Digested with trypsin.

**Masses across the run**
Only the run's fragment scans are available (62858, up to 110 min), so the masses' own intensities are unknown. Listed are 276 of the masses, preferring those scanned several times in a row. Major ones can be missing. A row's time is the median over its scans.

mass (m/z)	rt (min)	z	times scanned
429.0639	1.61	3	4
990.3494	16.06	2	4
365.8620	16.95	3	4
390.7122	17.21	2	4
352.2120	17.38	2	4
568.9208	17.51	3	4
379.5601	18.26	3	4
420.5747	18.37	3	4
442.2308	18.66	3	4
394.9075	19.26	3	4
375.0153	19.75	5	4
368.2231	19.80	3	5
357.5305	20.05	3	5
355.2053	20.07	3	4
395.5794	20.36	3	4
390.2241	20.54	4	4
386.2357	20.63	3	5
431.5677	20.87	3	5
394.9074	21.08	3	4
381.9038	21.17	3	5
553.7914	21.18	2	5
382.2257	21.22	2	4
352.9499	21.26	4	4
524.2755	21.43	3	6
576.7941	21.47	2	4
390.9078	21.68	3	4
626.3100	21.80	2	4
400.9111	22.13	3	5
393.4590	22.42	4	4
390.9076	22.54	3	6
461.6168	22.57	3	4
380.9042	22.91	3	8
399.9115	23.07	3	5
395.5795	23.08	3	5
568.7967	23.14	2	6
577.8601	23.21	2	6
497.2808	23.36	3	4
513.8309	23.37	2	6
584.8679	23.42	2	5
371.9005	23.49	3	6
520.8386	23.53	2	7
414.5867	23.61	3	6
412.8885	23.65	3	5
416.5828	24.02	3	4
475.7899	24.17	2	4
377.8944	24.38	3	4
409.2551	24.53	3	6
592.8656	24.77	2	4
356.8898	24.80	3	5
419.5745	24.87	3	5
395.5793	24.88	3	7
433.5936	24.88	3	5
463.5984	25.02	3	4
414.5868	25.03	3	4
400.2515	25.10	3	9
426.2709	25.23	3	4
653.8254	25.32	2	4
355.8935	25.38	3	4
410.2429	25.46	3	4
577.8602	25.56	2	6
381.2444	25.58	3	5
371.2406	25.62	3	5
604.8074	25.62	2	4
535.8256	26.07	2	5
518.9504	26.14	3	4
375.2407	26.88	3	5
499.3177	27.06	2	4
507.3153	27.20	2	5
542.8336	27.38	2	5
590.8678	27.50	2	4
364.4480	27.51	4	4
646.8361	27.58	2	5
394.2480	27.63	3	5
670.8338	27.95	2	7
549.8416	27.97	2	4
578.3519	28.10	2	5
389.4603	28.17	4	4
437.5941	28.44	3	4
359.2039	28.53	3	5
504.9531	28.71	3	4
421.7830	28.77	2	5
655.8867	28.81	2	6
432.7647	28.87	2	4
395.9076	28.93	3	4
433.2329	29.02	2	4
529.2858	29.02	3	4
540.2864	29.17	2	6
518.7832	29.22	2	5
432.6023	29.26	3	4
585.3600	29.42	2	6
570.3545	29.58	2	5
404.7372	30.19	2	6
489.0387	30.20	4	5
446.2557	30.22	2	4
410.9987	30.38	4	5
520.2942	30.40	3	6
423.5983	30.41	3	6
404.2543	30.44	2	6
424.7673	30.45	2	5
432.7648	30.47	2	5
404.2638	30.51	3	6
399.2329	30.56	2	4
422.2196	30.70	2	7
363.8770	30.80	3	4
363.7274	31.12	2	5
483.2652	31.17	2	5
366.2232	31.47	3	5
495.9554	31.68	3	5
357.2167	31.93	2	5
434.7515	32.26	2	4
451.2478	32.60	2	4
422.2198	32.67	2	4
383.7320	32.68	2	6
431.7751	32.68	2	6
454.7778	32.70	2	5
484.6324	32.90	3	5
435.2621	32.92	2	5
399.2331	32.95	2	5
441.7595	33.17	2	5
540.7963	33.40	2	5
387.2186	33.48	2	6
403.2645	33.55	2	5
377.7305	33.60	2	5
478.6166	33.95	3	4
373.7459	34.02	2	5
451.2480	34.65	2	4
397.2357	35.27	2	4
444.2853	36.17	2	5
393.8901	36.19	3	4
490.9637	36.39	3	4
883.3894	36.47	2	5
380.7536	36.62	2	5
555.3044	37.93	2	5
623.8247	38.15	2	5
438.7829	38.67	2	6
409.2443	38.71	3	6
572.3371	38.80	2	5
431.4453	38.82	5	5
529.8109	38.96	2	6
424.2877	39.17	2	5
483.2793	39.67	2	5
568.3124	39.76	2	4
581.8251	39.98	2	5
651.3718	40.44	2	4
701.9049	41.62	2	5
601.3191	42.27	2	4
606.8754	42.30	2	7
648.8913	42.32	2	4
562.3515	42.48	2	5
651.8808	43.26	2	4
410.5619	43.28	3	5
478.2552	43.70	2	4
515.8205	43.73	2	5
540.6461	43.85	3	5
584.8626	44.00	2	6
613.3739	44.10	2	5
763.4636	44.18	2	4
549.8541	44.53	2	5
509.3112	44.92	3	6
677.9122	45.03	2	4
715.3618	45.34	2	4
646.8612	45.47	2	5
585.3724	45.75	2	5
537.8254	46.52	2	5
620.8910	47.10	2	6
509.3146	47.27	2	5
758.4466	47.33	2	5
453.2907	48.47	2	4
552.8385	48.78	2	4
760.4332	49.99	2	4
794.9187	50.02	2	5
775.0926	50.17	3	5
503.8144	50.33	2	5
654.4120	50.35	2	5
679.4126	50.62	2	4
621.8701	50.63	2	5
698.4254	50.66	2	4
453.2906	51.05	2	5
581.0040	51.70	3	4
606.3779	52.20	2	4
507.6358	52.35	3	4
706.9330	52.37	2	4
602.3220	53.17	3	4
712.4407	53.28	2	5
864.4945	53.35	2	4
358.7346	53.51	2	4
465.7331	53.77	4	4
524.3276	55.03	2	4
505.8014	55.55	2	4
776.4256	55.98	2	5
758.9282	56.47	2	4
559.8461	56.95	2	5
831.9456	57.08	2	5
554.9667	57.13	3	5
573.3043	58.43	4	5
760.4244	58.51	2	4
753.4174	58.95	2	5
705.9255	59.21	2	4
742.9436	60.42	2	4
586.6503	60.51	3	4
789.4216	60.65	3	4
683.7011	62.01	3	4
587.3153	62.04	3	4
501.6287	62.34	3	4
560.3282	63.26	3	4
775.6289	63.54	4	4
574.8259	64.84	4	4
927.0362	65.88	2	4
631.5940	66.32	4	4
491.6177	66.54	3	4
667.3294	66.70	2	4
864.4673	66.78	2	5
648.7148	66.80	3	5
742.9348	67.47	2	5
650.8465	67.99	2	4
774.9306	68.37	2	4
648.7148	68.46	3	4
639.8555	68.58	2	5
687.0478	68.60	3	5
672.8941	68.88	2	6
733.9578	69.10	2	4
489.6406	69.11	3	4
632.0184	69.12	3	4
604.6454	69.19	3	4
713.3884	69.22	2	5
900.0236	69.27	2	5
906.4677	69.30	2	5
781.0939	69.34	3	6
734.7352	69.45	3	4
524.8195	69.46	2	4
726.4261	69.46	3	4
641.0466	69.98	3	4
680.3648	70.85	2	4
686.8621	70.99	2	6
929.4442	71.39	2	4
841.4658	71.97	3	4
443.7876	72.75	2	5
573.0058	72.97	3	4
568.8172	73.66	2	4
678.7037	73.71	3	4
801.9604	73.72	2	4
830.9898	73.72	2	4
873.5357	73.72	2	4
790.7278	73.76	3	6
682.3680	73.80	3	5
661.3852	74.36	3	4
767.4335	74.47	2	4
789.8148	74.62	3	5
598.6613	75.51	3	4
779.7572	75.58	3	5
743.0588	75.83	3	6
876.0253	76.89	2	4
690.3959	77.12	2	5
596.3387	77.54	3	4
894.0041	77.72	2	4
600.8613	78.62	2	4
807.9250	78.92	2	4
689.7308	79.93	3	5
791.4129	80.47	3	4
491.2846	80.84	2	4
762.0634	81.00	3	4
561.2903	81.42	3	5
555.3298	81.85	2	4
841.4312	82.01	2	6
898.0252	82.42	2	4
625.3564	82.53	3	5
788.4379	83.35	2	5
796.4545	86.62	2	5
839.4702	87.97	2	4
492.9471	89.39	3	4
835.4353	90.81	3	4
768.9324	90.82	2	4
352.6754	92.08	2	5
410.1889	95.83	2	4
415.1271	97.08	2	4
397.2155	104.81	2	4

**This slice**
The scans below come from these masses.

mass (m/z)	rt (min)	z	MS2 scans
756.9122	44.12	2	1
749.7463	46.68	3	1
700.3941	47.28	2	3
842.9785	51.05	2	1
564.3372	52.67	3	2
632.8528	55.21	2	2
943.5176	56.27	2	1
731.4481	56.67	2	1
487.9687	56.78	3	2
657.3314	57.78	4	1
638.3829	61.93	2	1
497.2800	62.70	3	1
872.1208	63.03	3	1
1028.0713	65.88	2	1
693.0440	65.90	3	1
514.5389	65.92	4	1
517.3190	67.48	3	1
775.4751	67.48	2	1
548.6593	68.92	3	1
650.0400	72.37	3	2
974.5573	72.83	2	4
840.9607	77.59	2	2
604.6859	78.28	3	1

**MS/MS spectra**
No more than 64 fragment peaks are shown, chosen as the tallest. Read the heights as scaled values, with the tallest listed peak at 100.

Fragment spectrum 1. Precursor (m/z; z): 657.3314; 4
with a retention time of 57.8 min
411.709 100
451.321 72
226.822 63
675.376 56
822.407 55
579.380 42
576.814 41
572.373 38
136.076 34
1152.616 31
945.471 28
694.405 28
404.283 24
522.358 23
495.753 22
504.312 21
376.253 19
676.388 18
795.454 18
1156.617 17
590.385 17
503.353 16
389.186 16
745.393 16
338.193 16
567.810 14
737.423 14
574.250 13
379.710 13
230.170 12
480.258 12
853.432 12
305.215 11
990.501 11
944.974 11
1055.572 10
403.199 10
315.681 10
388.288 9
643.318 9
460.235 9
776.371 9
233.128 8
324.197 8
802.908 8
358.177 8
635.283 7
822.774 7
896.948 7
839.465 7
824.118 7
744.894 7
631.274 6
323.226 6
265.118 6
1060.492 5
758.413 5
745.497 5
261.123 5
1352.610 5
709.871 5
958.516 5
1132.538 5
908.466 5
Peak annotations:
451.321  y1
522.358  y2
579.380  y3
694.405  y4
795.454  y5
958.516  y6
1055.572  y7
1152.616  y8
576.814  y8²⁺
376.253  b1
504.312  b2
675.376  b4
822.407  b5
990.501  b7
676.388  y4-H2O
567.810  y8-H2O²⁺
758.413  b5-CH4SO
233.128  internal PY-CO
261.123  internal PY
265.118  internal YT
358.177  internal PPY
574.250  internal PPYTD
631.274  internal PPYTDG
136.076  immonium Y
305.215  cleaved tag
Proposed peptide: (tmtpro)-AQGNM(ox)PAYGYTPPYTDGAK(tmtpro)
ID confidence: 0.99
Runners-up: none

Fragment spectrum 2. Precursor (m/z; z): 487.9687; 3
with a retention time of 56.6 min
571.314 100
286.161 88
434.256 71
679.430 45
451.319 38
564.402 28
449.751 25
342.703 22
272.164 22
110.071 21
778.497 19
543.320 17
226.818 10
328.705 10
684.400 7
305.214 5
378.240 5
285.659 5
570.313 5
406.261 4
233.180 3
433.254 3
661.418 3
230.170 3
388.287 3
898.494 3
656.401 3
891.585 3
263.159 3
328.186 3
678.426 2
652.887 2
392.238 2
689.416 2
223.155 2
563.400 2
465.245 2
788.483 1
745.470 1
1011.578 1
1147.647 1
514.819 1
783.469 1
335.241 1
Peak annotations:
451.319  y1
564.402  y2
679.430  y3
778.497  y4
891.585  y5
514.819  y6²⁺
434.256  b1
571.314  b2
286.161  b2²⁺
684.400  b3
342.703  b3²⁺
783.469  b4
392.238  b4²⁺
898.494  b5
449.751  b5²⁺
1011.578  b6
661.418  y3-H2O
406.261  a1
543.320  a2
656.401  a3
328.186  internal LVD
465.245  internal HLVD
110.071  immonium H
305.214  cleaved tag
Proposed peptide: (tmtpro)-EHLVDLK(tmtpro)
ID confidence: 0.99
Runners-up: none

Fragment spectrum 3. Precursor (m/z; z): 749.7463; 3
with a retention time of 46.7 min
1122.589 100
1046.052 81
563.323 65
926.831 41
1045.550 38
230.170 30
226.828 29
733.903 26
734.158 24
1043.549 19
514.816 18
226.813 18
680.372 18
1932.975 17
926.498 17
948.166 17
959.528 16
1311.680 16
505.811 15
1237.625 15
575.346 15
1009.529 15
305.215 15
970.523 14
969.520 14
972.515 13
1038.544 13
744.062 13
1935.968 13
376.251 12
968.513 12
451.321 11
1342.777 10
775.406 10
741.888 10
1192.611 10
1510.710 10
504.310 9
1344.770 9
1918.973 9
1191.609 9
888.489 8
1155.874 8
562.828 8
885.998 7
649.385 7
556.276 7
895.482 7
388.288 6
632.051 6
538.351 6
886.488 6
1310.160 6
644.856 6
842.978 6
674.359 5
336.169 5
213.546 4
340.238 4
Peak annotations:
674.359  y6
775.406  y7
888.489  y8
959.528  y9
1122.589  y10
1237.625  y11
1510.710  y14
505.811  b4²⁺
563.323  b5²⁺
644.856  b6²⁺
680.372  b7²⁺
744.062  parent-NH3³⁺
305.215  cleaved tag
Proposed peptide: (tmtpro)-K(tmtpro)GSEN(deam)YALTTNQGVR
ID confidence: 0.99
Runners-up: none

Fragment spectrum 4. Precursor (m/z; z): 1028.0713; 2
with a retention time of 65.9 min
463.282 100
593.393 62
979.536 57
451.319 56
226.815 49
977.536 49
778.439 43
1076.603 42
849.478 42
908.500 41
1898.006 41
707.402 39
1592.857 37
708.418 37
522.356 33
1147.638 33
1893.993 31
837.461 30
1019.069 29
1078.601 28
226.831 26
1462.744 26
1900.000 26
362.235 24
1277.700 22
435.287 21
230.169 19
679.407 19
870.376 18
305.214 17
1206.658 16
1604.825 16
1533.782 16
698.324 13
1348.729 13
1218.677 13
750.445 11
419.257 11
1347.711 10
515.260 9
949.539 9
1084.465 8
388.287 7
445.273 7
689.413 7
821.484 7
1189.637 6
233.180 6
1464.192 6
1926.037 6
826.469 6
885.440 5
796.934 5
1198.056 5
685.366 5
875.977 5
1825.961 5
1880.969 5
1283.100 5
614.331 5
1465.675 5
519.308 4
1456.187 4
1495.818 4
Peak annotations:
451.319  y1
522.356  y2
593.393  y3
708.418  y4
837.461  y5
908.500  y6
979.536  y7
1078.601  y8
1206.658  y9
1277.700  y10
1348.729  y11
1592.857  y13
796.934  y13²⁺
362.235  b1
463.282  b2
707.402  b4
778.439  b5
849.478  b6
977.536  b7
1076.603  b8
1147.638  b9
1218.677  b10
1347.711  b11
1462.744  b12
1533.782  b13
1604.825  b14
1189.637  y9-NH3
445.273  b2-H2O
435.287  a2
679.407  a4
750.445  a5
821.484  a6
949.539  a7
1019.069  parent-H2O²⁺
515.260  internal PFAAQ
614.331  internal PFAAQV
305.214  cleaved tag
Proposed peptide: (tmtpro)-GTPFAAQVAAEDAAK(tmtpro)
ID confidence: 0.99
Runners-up: none
Further peaks fit a co-eluting peptide: (tmtpro)-VDGLHYFSDNK(tmtpro)DVDGDQTYMR (3+), giving b2 519.308, b4 689.413, y5 698.324, b5 826.469, y7 870.376, y9 1084.465

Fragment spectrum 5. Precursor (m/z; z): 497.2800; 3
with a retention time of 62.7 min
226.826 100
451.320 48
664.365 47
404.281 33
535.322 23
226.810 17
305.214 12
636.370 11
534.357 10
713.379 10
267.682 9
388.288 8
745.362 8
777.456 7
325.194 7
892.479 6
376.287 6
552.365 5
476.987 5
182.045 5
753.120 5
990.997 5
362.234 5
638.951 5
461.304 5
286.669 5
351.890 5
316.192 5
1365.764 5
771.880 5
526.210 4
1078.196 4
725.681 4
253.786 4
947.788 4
Peak annotations:
451.320  y1
713.379  y3
404.281  b1
535.322  b2
664.365  b3
777.456  b4
892.479  b5
534.357  y2-CH4SO
376.287  a1
636.370  a3
305.214  cleaved tag
Proposed peptide: (tmtpro)-VMELDM(ox)K(tmtpro)
ID confidence: 0.99
Runners-up: none

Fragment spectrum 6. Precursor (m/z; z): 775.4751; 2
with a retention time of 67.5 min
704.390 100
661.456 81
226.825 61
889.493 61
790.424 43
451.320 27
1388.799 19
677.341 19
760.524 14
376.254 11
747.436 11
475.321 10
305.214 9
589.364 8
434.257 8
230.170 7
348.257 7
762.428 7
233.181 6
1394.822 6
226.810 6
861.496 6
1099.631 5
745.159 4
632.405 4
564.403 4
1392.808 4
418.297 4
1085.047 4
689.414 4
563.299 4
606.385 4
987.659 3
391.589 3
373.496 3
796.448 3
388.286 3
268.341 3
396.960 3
Peak annotations:
451.320  y1
564.403  y2
661.456  y3
760.524  y4
987.659  y6
434.257  b1
563.299  b2
677.341  b3
790.424  b4
889.493  b5
1099.631  b7
762.428  a4
861.496  a5
305.214  cleaved tag
Proposed peptide: (tmtpro)-EENLVPLK(tmtpro)
ID confidence: 0.99
Runners-up: none

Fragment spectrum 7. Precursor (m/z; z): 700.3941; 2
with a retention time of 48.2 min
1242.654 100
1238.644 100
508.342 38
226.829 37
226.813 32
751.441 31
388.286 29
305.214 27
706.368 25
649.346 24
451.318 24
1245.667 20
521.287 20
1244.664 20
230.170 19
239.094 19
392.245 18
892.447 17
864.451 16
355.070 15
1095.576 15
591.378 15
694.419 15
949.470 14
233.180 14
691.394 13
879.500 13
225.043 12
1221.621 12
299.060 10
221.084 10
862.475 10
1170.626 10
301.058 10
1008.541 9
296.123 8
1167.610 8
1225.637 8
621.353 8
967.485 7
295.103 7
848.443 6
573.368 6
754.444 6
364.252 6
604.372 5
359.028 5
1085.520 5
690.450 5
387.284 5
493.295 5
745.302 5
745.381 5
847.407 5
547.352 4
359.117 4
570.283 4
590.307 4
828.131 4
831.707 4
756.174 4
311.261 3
Peak annotations:
451.318  y1
508.342  y2
694.419  y3
751.441  y4
879.500  y5
1008.541  y6
392.245  b1
521.287  b2
649.346  b3
706.368  b4
892.447  b5
949.470  b6
862.475  y5-NH3
364.252  a1
493.295  a2
621.353  a3
864.451  a5
691.394  parent-H2O²⁺
305.214  cleaved tag
Proposed peptide: (tmtpro)-SEQGWGK(tmtpro)
ID confidence: 0.99
Runners-up: none

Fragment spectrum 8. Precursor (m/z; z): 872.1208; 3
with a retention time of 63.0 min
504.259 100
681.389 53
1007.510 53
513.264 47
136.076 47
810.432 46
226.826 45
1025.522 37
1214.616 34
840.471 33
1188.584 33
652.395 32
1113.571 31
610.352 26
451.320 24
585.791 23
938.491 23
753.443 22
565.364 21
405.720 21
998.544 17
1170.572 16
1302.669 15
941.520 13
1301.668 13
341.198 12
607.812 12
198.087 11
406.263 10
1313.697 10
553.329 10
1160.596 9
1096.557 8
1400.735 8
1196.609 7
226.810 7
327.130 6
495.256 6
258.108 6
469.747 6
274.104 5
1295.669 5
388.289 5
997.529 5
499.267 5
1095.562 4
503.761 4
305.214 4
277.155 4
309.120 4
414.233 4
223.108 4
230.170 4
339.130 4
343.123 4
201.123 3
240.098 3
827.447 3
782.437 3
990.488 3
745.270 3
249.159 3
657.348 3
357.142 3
Peak annotations:
451.320  y1
565.364  y2
652.395  y3
753.443  y4
840.471  y5
941.520  y6
998.544  y7
1113.571  y8
1214.616  y9
607.812  y9²⁺
1313.697  y10
657.348  y10²⁺
406.263  b1
553.329  b2
610.352  b3
681.389  b4
810.432  b5
938.491  b6
1025.522  b7
1188.584  b8
1301.668  b9
1400.735  b10
1095.562  y8-H2O
1196.609  y9-H2O
1295.669  y10-H2O
1007.510  b7-H2O
1170.572  b8-H2O
782.437  a5
997.529  a7
1160.596  a8
201.123  internal VT
240.098  internal EQ-H2O
249.159  internal YI-CO
258.108  internal EQ
274.104  internal TN(deam)G
277.155  internal YI
136.076  immonium Y
305.214  cleaved tag
1302.669  b9 iso1
Proposed peptide: (tmtpro)-TFGAEQSYIVTN(deam)GTSTSNK(tmtpro)
ID confidence: 0.99
Runners-up: none

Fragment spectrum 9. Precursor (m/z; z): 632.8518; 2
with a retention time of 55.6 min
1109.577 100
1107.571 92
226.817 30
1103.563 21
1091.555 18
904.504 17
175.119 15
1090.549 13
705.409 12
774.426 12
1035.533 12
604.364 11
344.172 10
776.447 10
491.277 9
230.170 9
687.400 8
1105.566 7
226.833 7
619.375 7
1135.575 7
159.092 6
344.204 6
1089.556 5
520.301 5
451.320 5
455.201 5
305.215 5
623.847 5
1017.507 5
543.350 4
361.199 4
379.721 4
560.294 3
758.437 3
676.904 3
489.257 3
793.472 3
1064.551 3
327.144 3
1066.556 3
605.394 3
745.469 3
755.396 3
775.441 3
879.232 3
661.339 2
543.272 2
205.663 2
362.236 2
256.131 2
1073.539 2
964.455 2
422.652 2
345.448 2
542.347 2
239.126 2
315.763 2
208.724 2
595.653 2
Peak annotations:
175.119  y1
361.199  y2
489.257  y3
560.294  y4
661.339  y5
774.426  y6
362.236  b1
491.277  b2
604.364  b3
705.409  b4
776.447  b5
904.504  b6
344.172  y2-NH3
543.272  y4-NH3
687.400  b4-H2O
758.437  b5-H2O
623.847  parent-H2O²⁺
159.092  immonium W
305.215  cleaved tag
Proposed peptide: (tmtpro)-GELTAQWR
ID confidence: 0.99
Runners-up: none

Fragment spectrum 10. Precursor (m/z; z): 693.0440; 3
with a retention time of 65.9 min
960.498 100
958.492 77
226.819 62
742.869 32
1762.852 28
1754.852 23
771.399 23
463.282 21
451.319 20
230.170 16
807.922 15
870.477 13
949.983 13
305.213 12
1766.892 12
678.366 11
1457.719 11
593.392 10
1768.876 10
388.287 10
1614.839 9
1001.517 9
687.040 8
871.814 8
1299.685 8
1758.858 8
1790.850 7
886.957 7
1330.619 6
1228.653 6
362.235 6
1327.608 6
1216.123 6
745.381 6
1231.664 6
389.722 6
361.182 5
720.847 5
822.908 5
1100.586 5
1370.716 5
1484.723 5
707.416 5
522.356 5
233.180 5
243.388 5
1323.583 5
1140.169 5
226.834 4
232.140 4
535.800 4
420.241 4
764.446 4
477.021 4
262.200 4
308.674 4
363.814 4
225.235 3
Relative to scan 4, the neutral mass is about 21.98 Da heavier. The peaks in common include that scan's b1, b2, y1, y2 and y3. Shifted by that mass: scan 4's b12 to 1484.723, y7 to 1001.517, y8 to 1100.586, y9 to 1228.653, y10 to 1299.685.
Peak annotations:
451.319  y1
522.356  y2
593.392  y3
1001.517  y7
1100.586  y8
1228.653  y9
1299.685  y10
1370.716  y11
1614.839  y13
807.922  y13²⁺
362.235  b1
463.282  b2
1484.723  b12
687.040  parent-H2O³⁺
305.213  cleaved tag
Proposed peptide: (tmtpro)-GTPFAAQVAAEDAAK(tmtpro) with a sodium ion in place of a proton (+21.982 Da) (unlocalised)
ID confidence: 0.90
Runners-up: none

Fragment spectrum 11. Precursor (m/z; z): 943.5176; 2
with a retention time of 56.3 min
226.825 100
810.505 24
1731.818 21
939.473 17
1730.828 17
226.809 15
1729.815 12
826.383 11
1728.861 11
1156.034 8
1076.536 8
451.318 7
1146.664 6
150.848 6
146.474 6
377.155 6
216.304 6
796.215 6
Peak annotations:
451.318  y1
810.505  y4
826.383  b4
939.473  b5
1076.536  b6
Proposed peptide: (tmtpro)-DQYDLHPVYK(tmtpro)
ID confidence: 0.90
Runners-up: none

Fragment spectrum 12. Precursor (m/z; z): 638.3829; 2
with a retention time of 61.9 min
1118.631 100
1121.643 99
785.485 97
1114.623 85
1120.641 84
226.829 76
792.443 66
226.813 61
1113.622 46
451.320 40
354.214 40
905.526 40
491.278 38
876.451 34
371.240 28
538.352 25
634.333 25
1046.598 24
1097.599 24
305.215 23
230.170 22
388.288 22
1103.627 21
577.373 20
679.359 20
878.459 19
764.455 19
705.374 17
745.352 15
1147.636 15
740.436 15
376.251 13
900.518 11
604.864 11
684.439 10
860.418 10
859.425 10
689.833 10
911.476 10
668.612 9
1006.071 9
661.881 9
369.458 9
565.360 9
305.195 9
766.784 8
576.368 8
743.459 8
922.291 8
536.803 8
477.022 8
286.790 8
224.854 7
Peak annotations:
371.240  y3
684.439  y6
785.485  y7
900.518  y8
376.251  b1
491.278  b2
679.359  b4
792.443  b5
905.526  b6
354.214  y3-NH3
305.215  cleaved tag
Proposed peptide: (tmtpro)-ADTSLIPVR
ID confidence: 0.99
Runners-up: none

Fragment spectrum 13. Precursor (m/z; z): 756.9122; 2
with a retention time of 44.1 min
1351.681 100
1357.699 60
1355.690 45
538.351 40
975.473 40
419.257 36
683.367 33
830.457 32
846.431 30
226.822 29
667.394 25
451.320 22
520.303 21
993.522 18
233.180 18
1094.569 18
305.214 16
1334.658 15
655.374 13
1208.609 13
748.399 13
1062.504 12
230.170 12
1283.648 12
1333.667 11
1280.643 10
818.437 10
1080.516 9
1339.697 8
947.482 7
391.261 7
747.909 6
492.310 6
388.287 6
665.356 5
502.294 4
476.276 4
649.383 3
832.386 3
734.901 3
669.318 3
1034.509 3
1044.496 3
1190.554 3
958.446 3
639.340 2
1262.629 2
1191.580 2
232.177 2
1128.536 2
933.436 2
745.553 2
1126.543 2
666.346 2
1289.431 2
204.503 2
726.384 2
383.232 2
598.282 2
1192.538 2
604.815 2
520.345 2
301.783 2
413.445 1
Peak annotations:
451.320  y1
538.351  y2
667.394  y3
830.457  y4
993.522  y5
1094.569  y6
419.257  b1
520.303  b2
683.367  b3
846.431  b4
975.473  b5
1062.504  b6
520.345  y2-H2O
649.383  y3-H2O
502.294  b2-H2O
665.356  b3-H2O
666.346  b3-NH3
958.446  b5-NH3
1044.496  b6-H2O
391.261  a1
492.310  a2
655.374  a3
818.437  a4
947.482  a5
1034.509  a6
747.909  parent-H2O²⁺
748.399  parent-NH3²⁺
305.214  cleaved tag
Proposed peptide: (tmtpro)-NTYYESK(tmtpro)
ID confidence: 0.99
Runners-up: none

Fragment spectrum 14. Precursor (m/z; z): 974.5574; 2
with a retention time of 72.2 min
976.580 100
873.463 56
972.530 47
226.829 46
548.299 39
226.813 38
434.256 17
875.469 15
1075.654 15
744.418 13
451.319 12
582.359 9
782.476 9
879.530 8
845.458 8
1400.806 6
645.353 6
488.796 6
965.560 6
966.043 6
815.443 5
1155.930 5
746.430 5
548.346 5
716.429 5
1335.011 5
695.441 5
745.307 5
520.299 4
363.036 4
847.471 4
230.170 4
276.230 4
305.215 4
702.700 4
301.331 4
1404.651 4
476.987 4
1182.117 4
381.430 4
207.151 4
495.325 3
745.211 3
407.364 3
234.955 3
Peak annotations:
451.319  y1
582.359  y2
695.441  y3
782.476  y4
879.530  y5
976.580  y6
488.796  y6²⁺
1075.654  y7
1400.806  y10
434.256  b1
548.299  b2
645.353  b3
744.418  b4
873.463  b5
972.530  b6
520.299  a2
716.429  a4
966.043  parent-NH3²⁺
305.215  cleaved tag
Proposed peptide: (tmtpro)-ENPVEVPPSLMK(tmtpro)
ID confidence: 0.99
Runners-up: none

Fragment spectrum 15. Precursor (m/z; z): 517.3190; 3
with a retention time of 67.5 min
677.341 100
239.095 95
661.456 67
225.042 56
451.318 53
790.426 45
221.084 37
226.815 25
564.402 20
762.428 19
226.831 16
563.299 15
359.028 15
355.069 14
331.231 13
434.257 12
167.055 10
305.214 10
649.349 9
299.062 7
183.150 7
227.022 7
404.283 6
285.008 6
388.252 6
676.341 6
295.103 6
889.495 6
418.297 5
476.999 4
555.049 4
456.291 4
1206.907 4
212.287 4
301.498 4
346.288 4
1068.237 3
Same neutral mass as scan 6, in a different charge state and at about the same time. Shared peaks include that scan's b1, b2, b3, b4, b5, y1, y2 and y3.
Peak annotations:
451.318  y1
564.402  y2
661.456  y3
331.231  y3²⁺
434.257  b1
563.299  b2
677.341  b3
790.426  b4
889.495  b5
649.349  a3
762.428  a4
305.214  cleaved tag
Proposed peptide: (tmtpro)-EENLVPLK(tmtpro)
ID confidence: 0.99
Runners-up: none

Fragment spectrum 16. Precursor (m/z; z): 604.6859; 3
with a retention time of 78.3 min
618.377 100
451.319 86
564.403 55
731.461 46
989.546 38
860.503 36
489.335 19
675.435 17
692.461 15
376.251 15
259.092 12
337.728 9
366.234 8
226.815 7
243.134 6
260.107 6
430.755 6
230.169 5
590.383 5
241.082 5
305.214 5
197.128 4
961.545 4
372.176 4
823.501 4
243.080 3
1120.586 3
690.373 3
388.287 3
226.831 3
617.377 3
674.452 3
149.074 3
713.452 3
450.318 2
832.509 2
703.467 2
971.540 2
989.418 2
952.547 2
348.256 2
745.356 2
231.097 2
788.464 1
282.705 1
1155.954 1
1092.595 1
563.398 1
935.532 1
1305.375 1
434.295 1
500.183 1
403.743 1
Peak annotations:
451.319  y1
564.403  y2
282.705  y2²⁺
692.461  y3
823.501  y4
952.547  y5
376.251  b1
489.335  b2
618.377  b3
731.461  b4
860.503  b5
989.546  b6
1120.586  b7
434.295  y1-NH3
674.452  y3-H2O
675.435  y3-NH3
403.743  y4-NH3²⁺
713.452  b4-H2O
971.540  b6-H2O
348.256  a1
590.383  a3
703.467  a4
832.509  a5
961.545  a6
1092.595  a7
231.097  internal EE-CO
241.082  internal EE-H2O
243.134  internal LE
259.092  internal EE
260.107  internal MQ
372.176  internal EIE
305.214  cleaved tag
Proposed peptide: (tmtpro)-ALEIEEMQLK(tmtpro)
ID confidence: 0.99
Runners-up: none

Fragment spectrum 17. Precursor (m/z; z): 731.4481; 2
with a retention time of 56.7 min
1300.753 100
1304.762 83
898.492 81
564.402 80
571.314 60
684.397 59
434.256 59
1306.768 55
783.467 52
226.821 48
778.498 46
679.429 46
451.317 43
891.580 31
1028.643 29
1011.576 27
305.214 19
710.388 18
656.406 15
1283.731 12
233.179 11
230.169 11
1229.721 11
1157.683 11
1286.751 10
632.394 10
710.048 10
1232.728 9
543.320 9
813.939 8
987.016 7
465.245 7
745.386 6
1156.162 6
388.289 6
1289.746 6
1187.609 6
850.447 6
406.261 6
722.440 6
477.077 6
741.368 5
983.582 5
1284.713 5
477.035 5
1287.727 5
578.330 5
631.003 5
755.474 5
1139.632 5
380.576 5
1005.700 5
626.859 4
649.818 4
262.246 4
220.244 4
Same neutral mass as scan 2, at another charge and at about the same time. Shared peaks include scan 2's b4, b5, b6, y1, y2, y3, y4 and y5.
Peak annotations:
451.317  y1
564.402  y2
679.429  y3
778.498  y4
891.580  y5
1028.643  y6
434.256  b1
571.314  b2
684.397  b3
783.467  b4
898.492  b5
1011.576  b6
406.261  a1
543.320  a2
656.406  a3
755.474  a4
983.582  a6
722.440  parent-H2O²⁺
465.245  internal HLVD
305.214  cleaved tag
Proposed peptide: (tmtpro)-EHLVDLK(tmtpro)
ID confidence: 0.99
Runners-up: none

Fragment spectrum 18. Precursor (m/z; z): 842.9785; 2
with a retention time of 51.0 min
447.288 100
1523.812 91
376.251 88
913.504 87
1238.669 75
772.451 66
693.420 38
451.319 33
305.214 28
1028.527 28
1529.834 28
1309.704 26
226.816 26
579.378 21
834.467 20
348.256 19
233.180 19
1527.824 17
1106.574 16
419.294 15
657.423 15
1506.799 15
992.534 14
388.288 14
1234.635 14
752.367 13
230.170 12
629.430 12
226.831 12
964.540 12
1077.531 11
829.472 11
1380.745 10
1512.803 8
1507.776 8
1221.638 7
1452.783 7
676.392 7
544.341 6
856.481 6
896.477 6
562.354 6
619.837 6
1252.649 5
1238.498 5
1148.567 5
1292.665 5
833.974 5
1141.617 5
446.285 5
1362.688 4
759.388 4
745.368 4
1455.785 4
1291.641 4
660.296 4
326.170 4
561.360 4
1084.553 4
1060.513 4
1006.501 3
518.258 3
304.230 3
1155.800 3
Peak annotations:
451.319  y1
579.378  y2
693.420  y3
856.481  y4
913.504  y5
1028.527  y6
1141.617  y7
1238.669  y8
619.837  y8²⁺
1309.704  y9
376.251  b1
447.288  b2
544.341  b3
657.423  b4
772.451  b5
829.472  b6
992.534  b7
1106.574  b8
1234.635  b9
562.354  y2-NH3
676.392  y3-NH3
896.477  y5-NH3
1221.638  y8-NH3
348.256  a1
419.294  a2
629.430  a4
964.540  a7
833.974  parent-H2O²⁺
834.467  parent-NH3²⁺
326.170  internal PID
660.296  internal PIDGYN
305.214  cleaved tag
Proposed peptide: (tmtpro)-AAPIDGYNQK(tmtpro)
ID confidence: 0.99
Runners-up: none

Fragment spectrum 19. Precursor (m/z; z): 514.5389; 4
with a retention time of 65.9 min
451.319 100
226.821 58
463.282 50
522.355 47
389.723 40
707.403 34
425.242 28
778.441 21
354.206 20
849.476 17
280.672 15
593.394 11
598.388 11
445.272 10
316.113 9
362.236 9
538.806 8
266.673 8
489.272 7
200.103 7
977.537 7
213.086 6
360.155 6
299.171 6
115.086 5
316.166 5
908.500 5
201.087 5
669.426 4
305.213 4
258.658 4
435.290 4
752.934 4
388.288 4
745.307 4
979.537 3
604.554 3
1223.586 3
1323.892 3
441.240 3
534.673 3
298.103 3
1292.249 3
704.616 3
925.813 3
Same neutral mass as scan 4, at another charge and at about the same time. Recurring here: that scan's b5, b6, b7, y1, y2, y3, y6 and y7.
Peak annotations:
451.319  y1
522.355  y2
593.394  y3
908.500  y6
979.537  y7
362.236  b1
463.282  b2
707.403  b4
778.441  b5
849.476  b6
977.537  b7
445.272  b2-H2O
435.290  a2
200.103  internal AQ
201.087  internal AE
298.103  internal AED-H2O
299.171  internal AQV
316.113  internal AED
316.166  internal PFA
305.213  cleaved tag
Proposed peptide: (tmtpro)-GTPFAAQVAAEDAAK(tmtpro)
ID confidence: 0.99
Runners-up: none

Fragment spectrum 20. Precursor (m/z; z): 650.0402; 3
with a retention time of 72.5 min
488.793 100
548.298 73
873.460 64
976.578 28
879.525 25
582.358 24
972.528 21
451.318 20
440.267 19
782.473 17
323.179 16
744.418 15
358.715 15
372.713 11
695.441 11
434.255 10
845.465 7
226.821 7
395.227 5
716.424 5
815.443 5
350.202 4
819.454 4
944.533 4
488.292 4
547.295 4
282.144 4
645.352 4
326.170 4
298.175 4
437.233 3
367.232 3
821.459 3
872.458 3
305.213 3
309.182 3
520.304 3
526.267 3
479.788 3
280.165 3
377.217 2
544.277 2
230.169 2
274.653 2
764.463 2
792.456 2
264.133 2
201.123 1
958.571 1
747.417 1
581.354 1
The same neutral mass as scan 14, at another charge and at about the same time. Shared peaks include that scan's b6, y1, y2, y3, y4, y5, y6 and y6²⁺.
Peak annotations:
451.318  y1
582.358  y2
695.441  y3
782.473  y4
879.525  y5
440.267  y5²⁺
976.578  y6
488.793  y6²⁺
434.255  b1
548.298  b2
645.352  b3
744.418  b4
873.460  b5
972.528  b6
764.463  y4-H2O
958.571  y6-H2O
479.788  y6-H2O²⁺
520.304  a2
716.424  a4
845.465  a5
944.533  a6
201.123  internal SL
264.133  internal PPS-H2O
280.165  internal PSL-H2O
282.144  internal PPS
298.175  internal PSL
326.170  internal PVE
395.227  internal PPSL
526.267  internal PPSLM
305.213  cleaved tag
Proposed peptide: (tmtpro)-ENPVEVPPSLMK(tmtpro)
ID confidence: 0.99
Runners-up: none

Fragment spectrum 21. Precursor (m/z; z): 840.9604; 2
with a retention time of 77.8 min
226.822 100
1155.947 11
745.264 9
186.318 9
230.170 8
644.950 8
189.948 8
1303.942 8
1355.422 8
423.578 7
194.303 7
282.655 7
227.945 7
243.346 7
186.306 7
Peak annotations: none made
Proposed peptide: not identified

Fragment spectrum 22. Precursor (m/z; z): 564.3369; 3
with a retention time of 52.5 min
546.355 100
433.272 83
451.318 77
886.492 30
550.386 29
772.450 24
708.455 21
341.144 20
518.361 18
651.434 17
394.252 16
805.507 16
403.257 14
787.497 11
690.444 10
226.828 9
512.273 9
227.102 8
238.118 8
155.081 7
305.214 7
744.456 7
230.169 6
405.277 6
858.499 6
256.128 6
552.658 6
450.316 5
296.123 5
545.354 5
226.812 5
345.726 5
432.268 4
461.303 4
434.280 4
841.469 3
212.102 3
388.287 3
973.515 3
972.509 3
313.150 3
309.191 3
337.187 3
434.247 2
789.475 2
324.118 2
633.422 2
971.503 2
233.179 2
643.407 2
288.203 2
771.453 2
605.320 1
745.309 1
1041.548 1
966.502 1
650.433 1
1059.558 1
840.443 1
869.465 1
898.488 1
Peak annotations:
451.318  y1
550.386  y2
651.434  y3
708.455  y4
805.507  y5
403.257  y5²⁺
433.272  b1
546.355  b2
643.407  b3
772.450  b4
886.492  b5
633.422  y3-H2O
690.444  y4-H2O
345.726  y4-H2O²⁺
787.497  y5-H2O
394.252  y5-H2O²⁺
869.465  b5-NH3
405.277  a1
518.361  a2
744.456  a4
858.499  a5
155.081  internal PG
212.102  internal NP
227.102  internal PE
238.118  internal PGT-H2O
256.128  internal PGT
341.144  internal PEN
305.214  cleaved tag
Proposed peptide: (tmtpro)-QIPENPGTVK(tmtpro)
ID confidence: 0.99
Runners-up: none

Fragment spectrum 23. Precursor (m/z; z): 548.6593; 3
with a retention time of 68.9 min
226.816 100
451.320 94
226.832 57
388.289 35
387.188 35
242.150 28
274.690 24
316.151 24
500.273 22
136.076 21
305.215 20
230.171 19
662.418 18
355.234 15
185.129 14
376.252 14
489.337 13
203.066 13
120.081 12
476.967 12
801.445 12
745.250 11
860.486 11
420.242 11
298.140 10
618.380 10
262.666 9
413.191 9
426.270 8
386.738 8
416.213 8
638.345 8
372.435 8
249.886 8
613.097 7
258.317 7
Peak annotations:
451.320  y1
274.690  y2²⁺
662.418  y3
203.066  b2
316.151  b3
387.188  b4
500.273  b5
298.140  b3-H2O
355.234  internal LIQ
426.270  internal ALIQ
305.215  cleaved tag
Proposed peptide: SDIALIQIQNPK(tmtpro)
ID confidence: 0.99
Runners-up: none

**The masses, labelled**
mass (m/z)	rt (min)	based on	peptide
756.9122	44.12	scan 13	(tmtpro)-NTYYESK(tmtpro)
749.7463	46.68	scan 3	(tmtpro)-K(tmtpro)GSEN(deam)YALTTNQGVR
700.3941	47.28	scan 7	(tmtpro)-SEQGWGK(tmtpro)
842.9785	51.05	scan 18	(tmtpro)-AAPIDGYNQK(tmtpro)
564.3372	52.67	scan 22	(tmtpro)-QIPENPGTVK(tmtpro)
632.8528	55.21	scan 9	(tmtpro)-GELTAQWR
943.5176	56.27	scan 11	(tmtpro)-DQYDLHPVYK(tmtpro)
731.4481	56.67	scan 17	(tmtpro)-EHLVDLK(tmtpro)
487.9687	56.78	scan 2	(tmtpro)-EHLVDLK(tmtpro)
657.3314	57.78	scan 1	(tmtpro)-AQGNM(ox)PAYGYTPPYTDGAK(tmtpro)
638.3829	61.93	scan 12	(tmtpro)-ADTSLIPVR
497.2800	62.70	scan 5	(tmtpro)-VMELDM(ox)K(tmtpro)
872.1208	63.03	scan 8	(tmtpro)-TFGAEQSYIVTN(deam)GTSTSNK(tmtpro)
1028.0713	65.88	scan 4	(tmtpro)-GTPFAAQVAAEDAAK(tmtpro)
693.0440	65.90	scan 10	(tmtpro)-GTPFAAQVAAEDAAK(tmtpro) with a sodium ion in place of a proton (+21.982 Da) (unlocalised)
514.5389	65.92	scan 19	(tmtpro)-GTPFAAQVAAEDAAK(tmtpro)
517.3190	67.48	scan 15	(tmtpro)-EENLVPLK(tmtpro)
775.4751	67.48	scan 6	(tmtpro)-EENLVPLK(tmtpro)
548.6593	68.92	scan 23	SDIALIQIQNPK(tmtpro)
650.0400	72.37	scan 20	(tmtpro)-ENPVEVPPSLMK(tmtpro)
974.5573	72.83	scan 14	(tmtpro)-ENPVEVPPSLMK(tmtpro)
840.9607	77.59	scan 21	unknown
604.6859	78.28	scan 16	(tmtpro)-ALEIEEMQLK(tmtpro)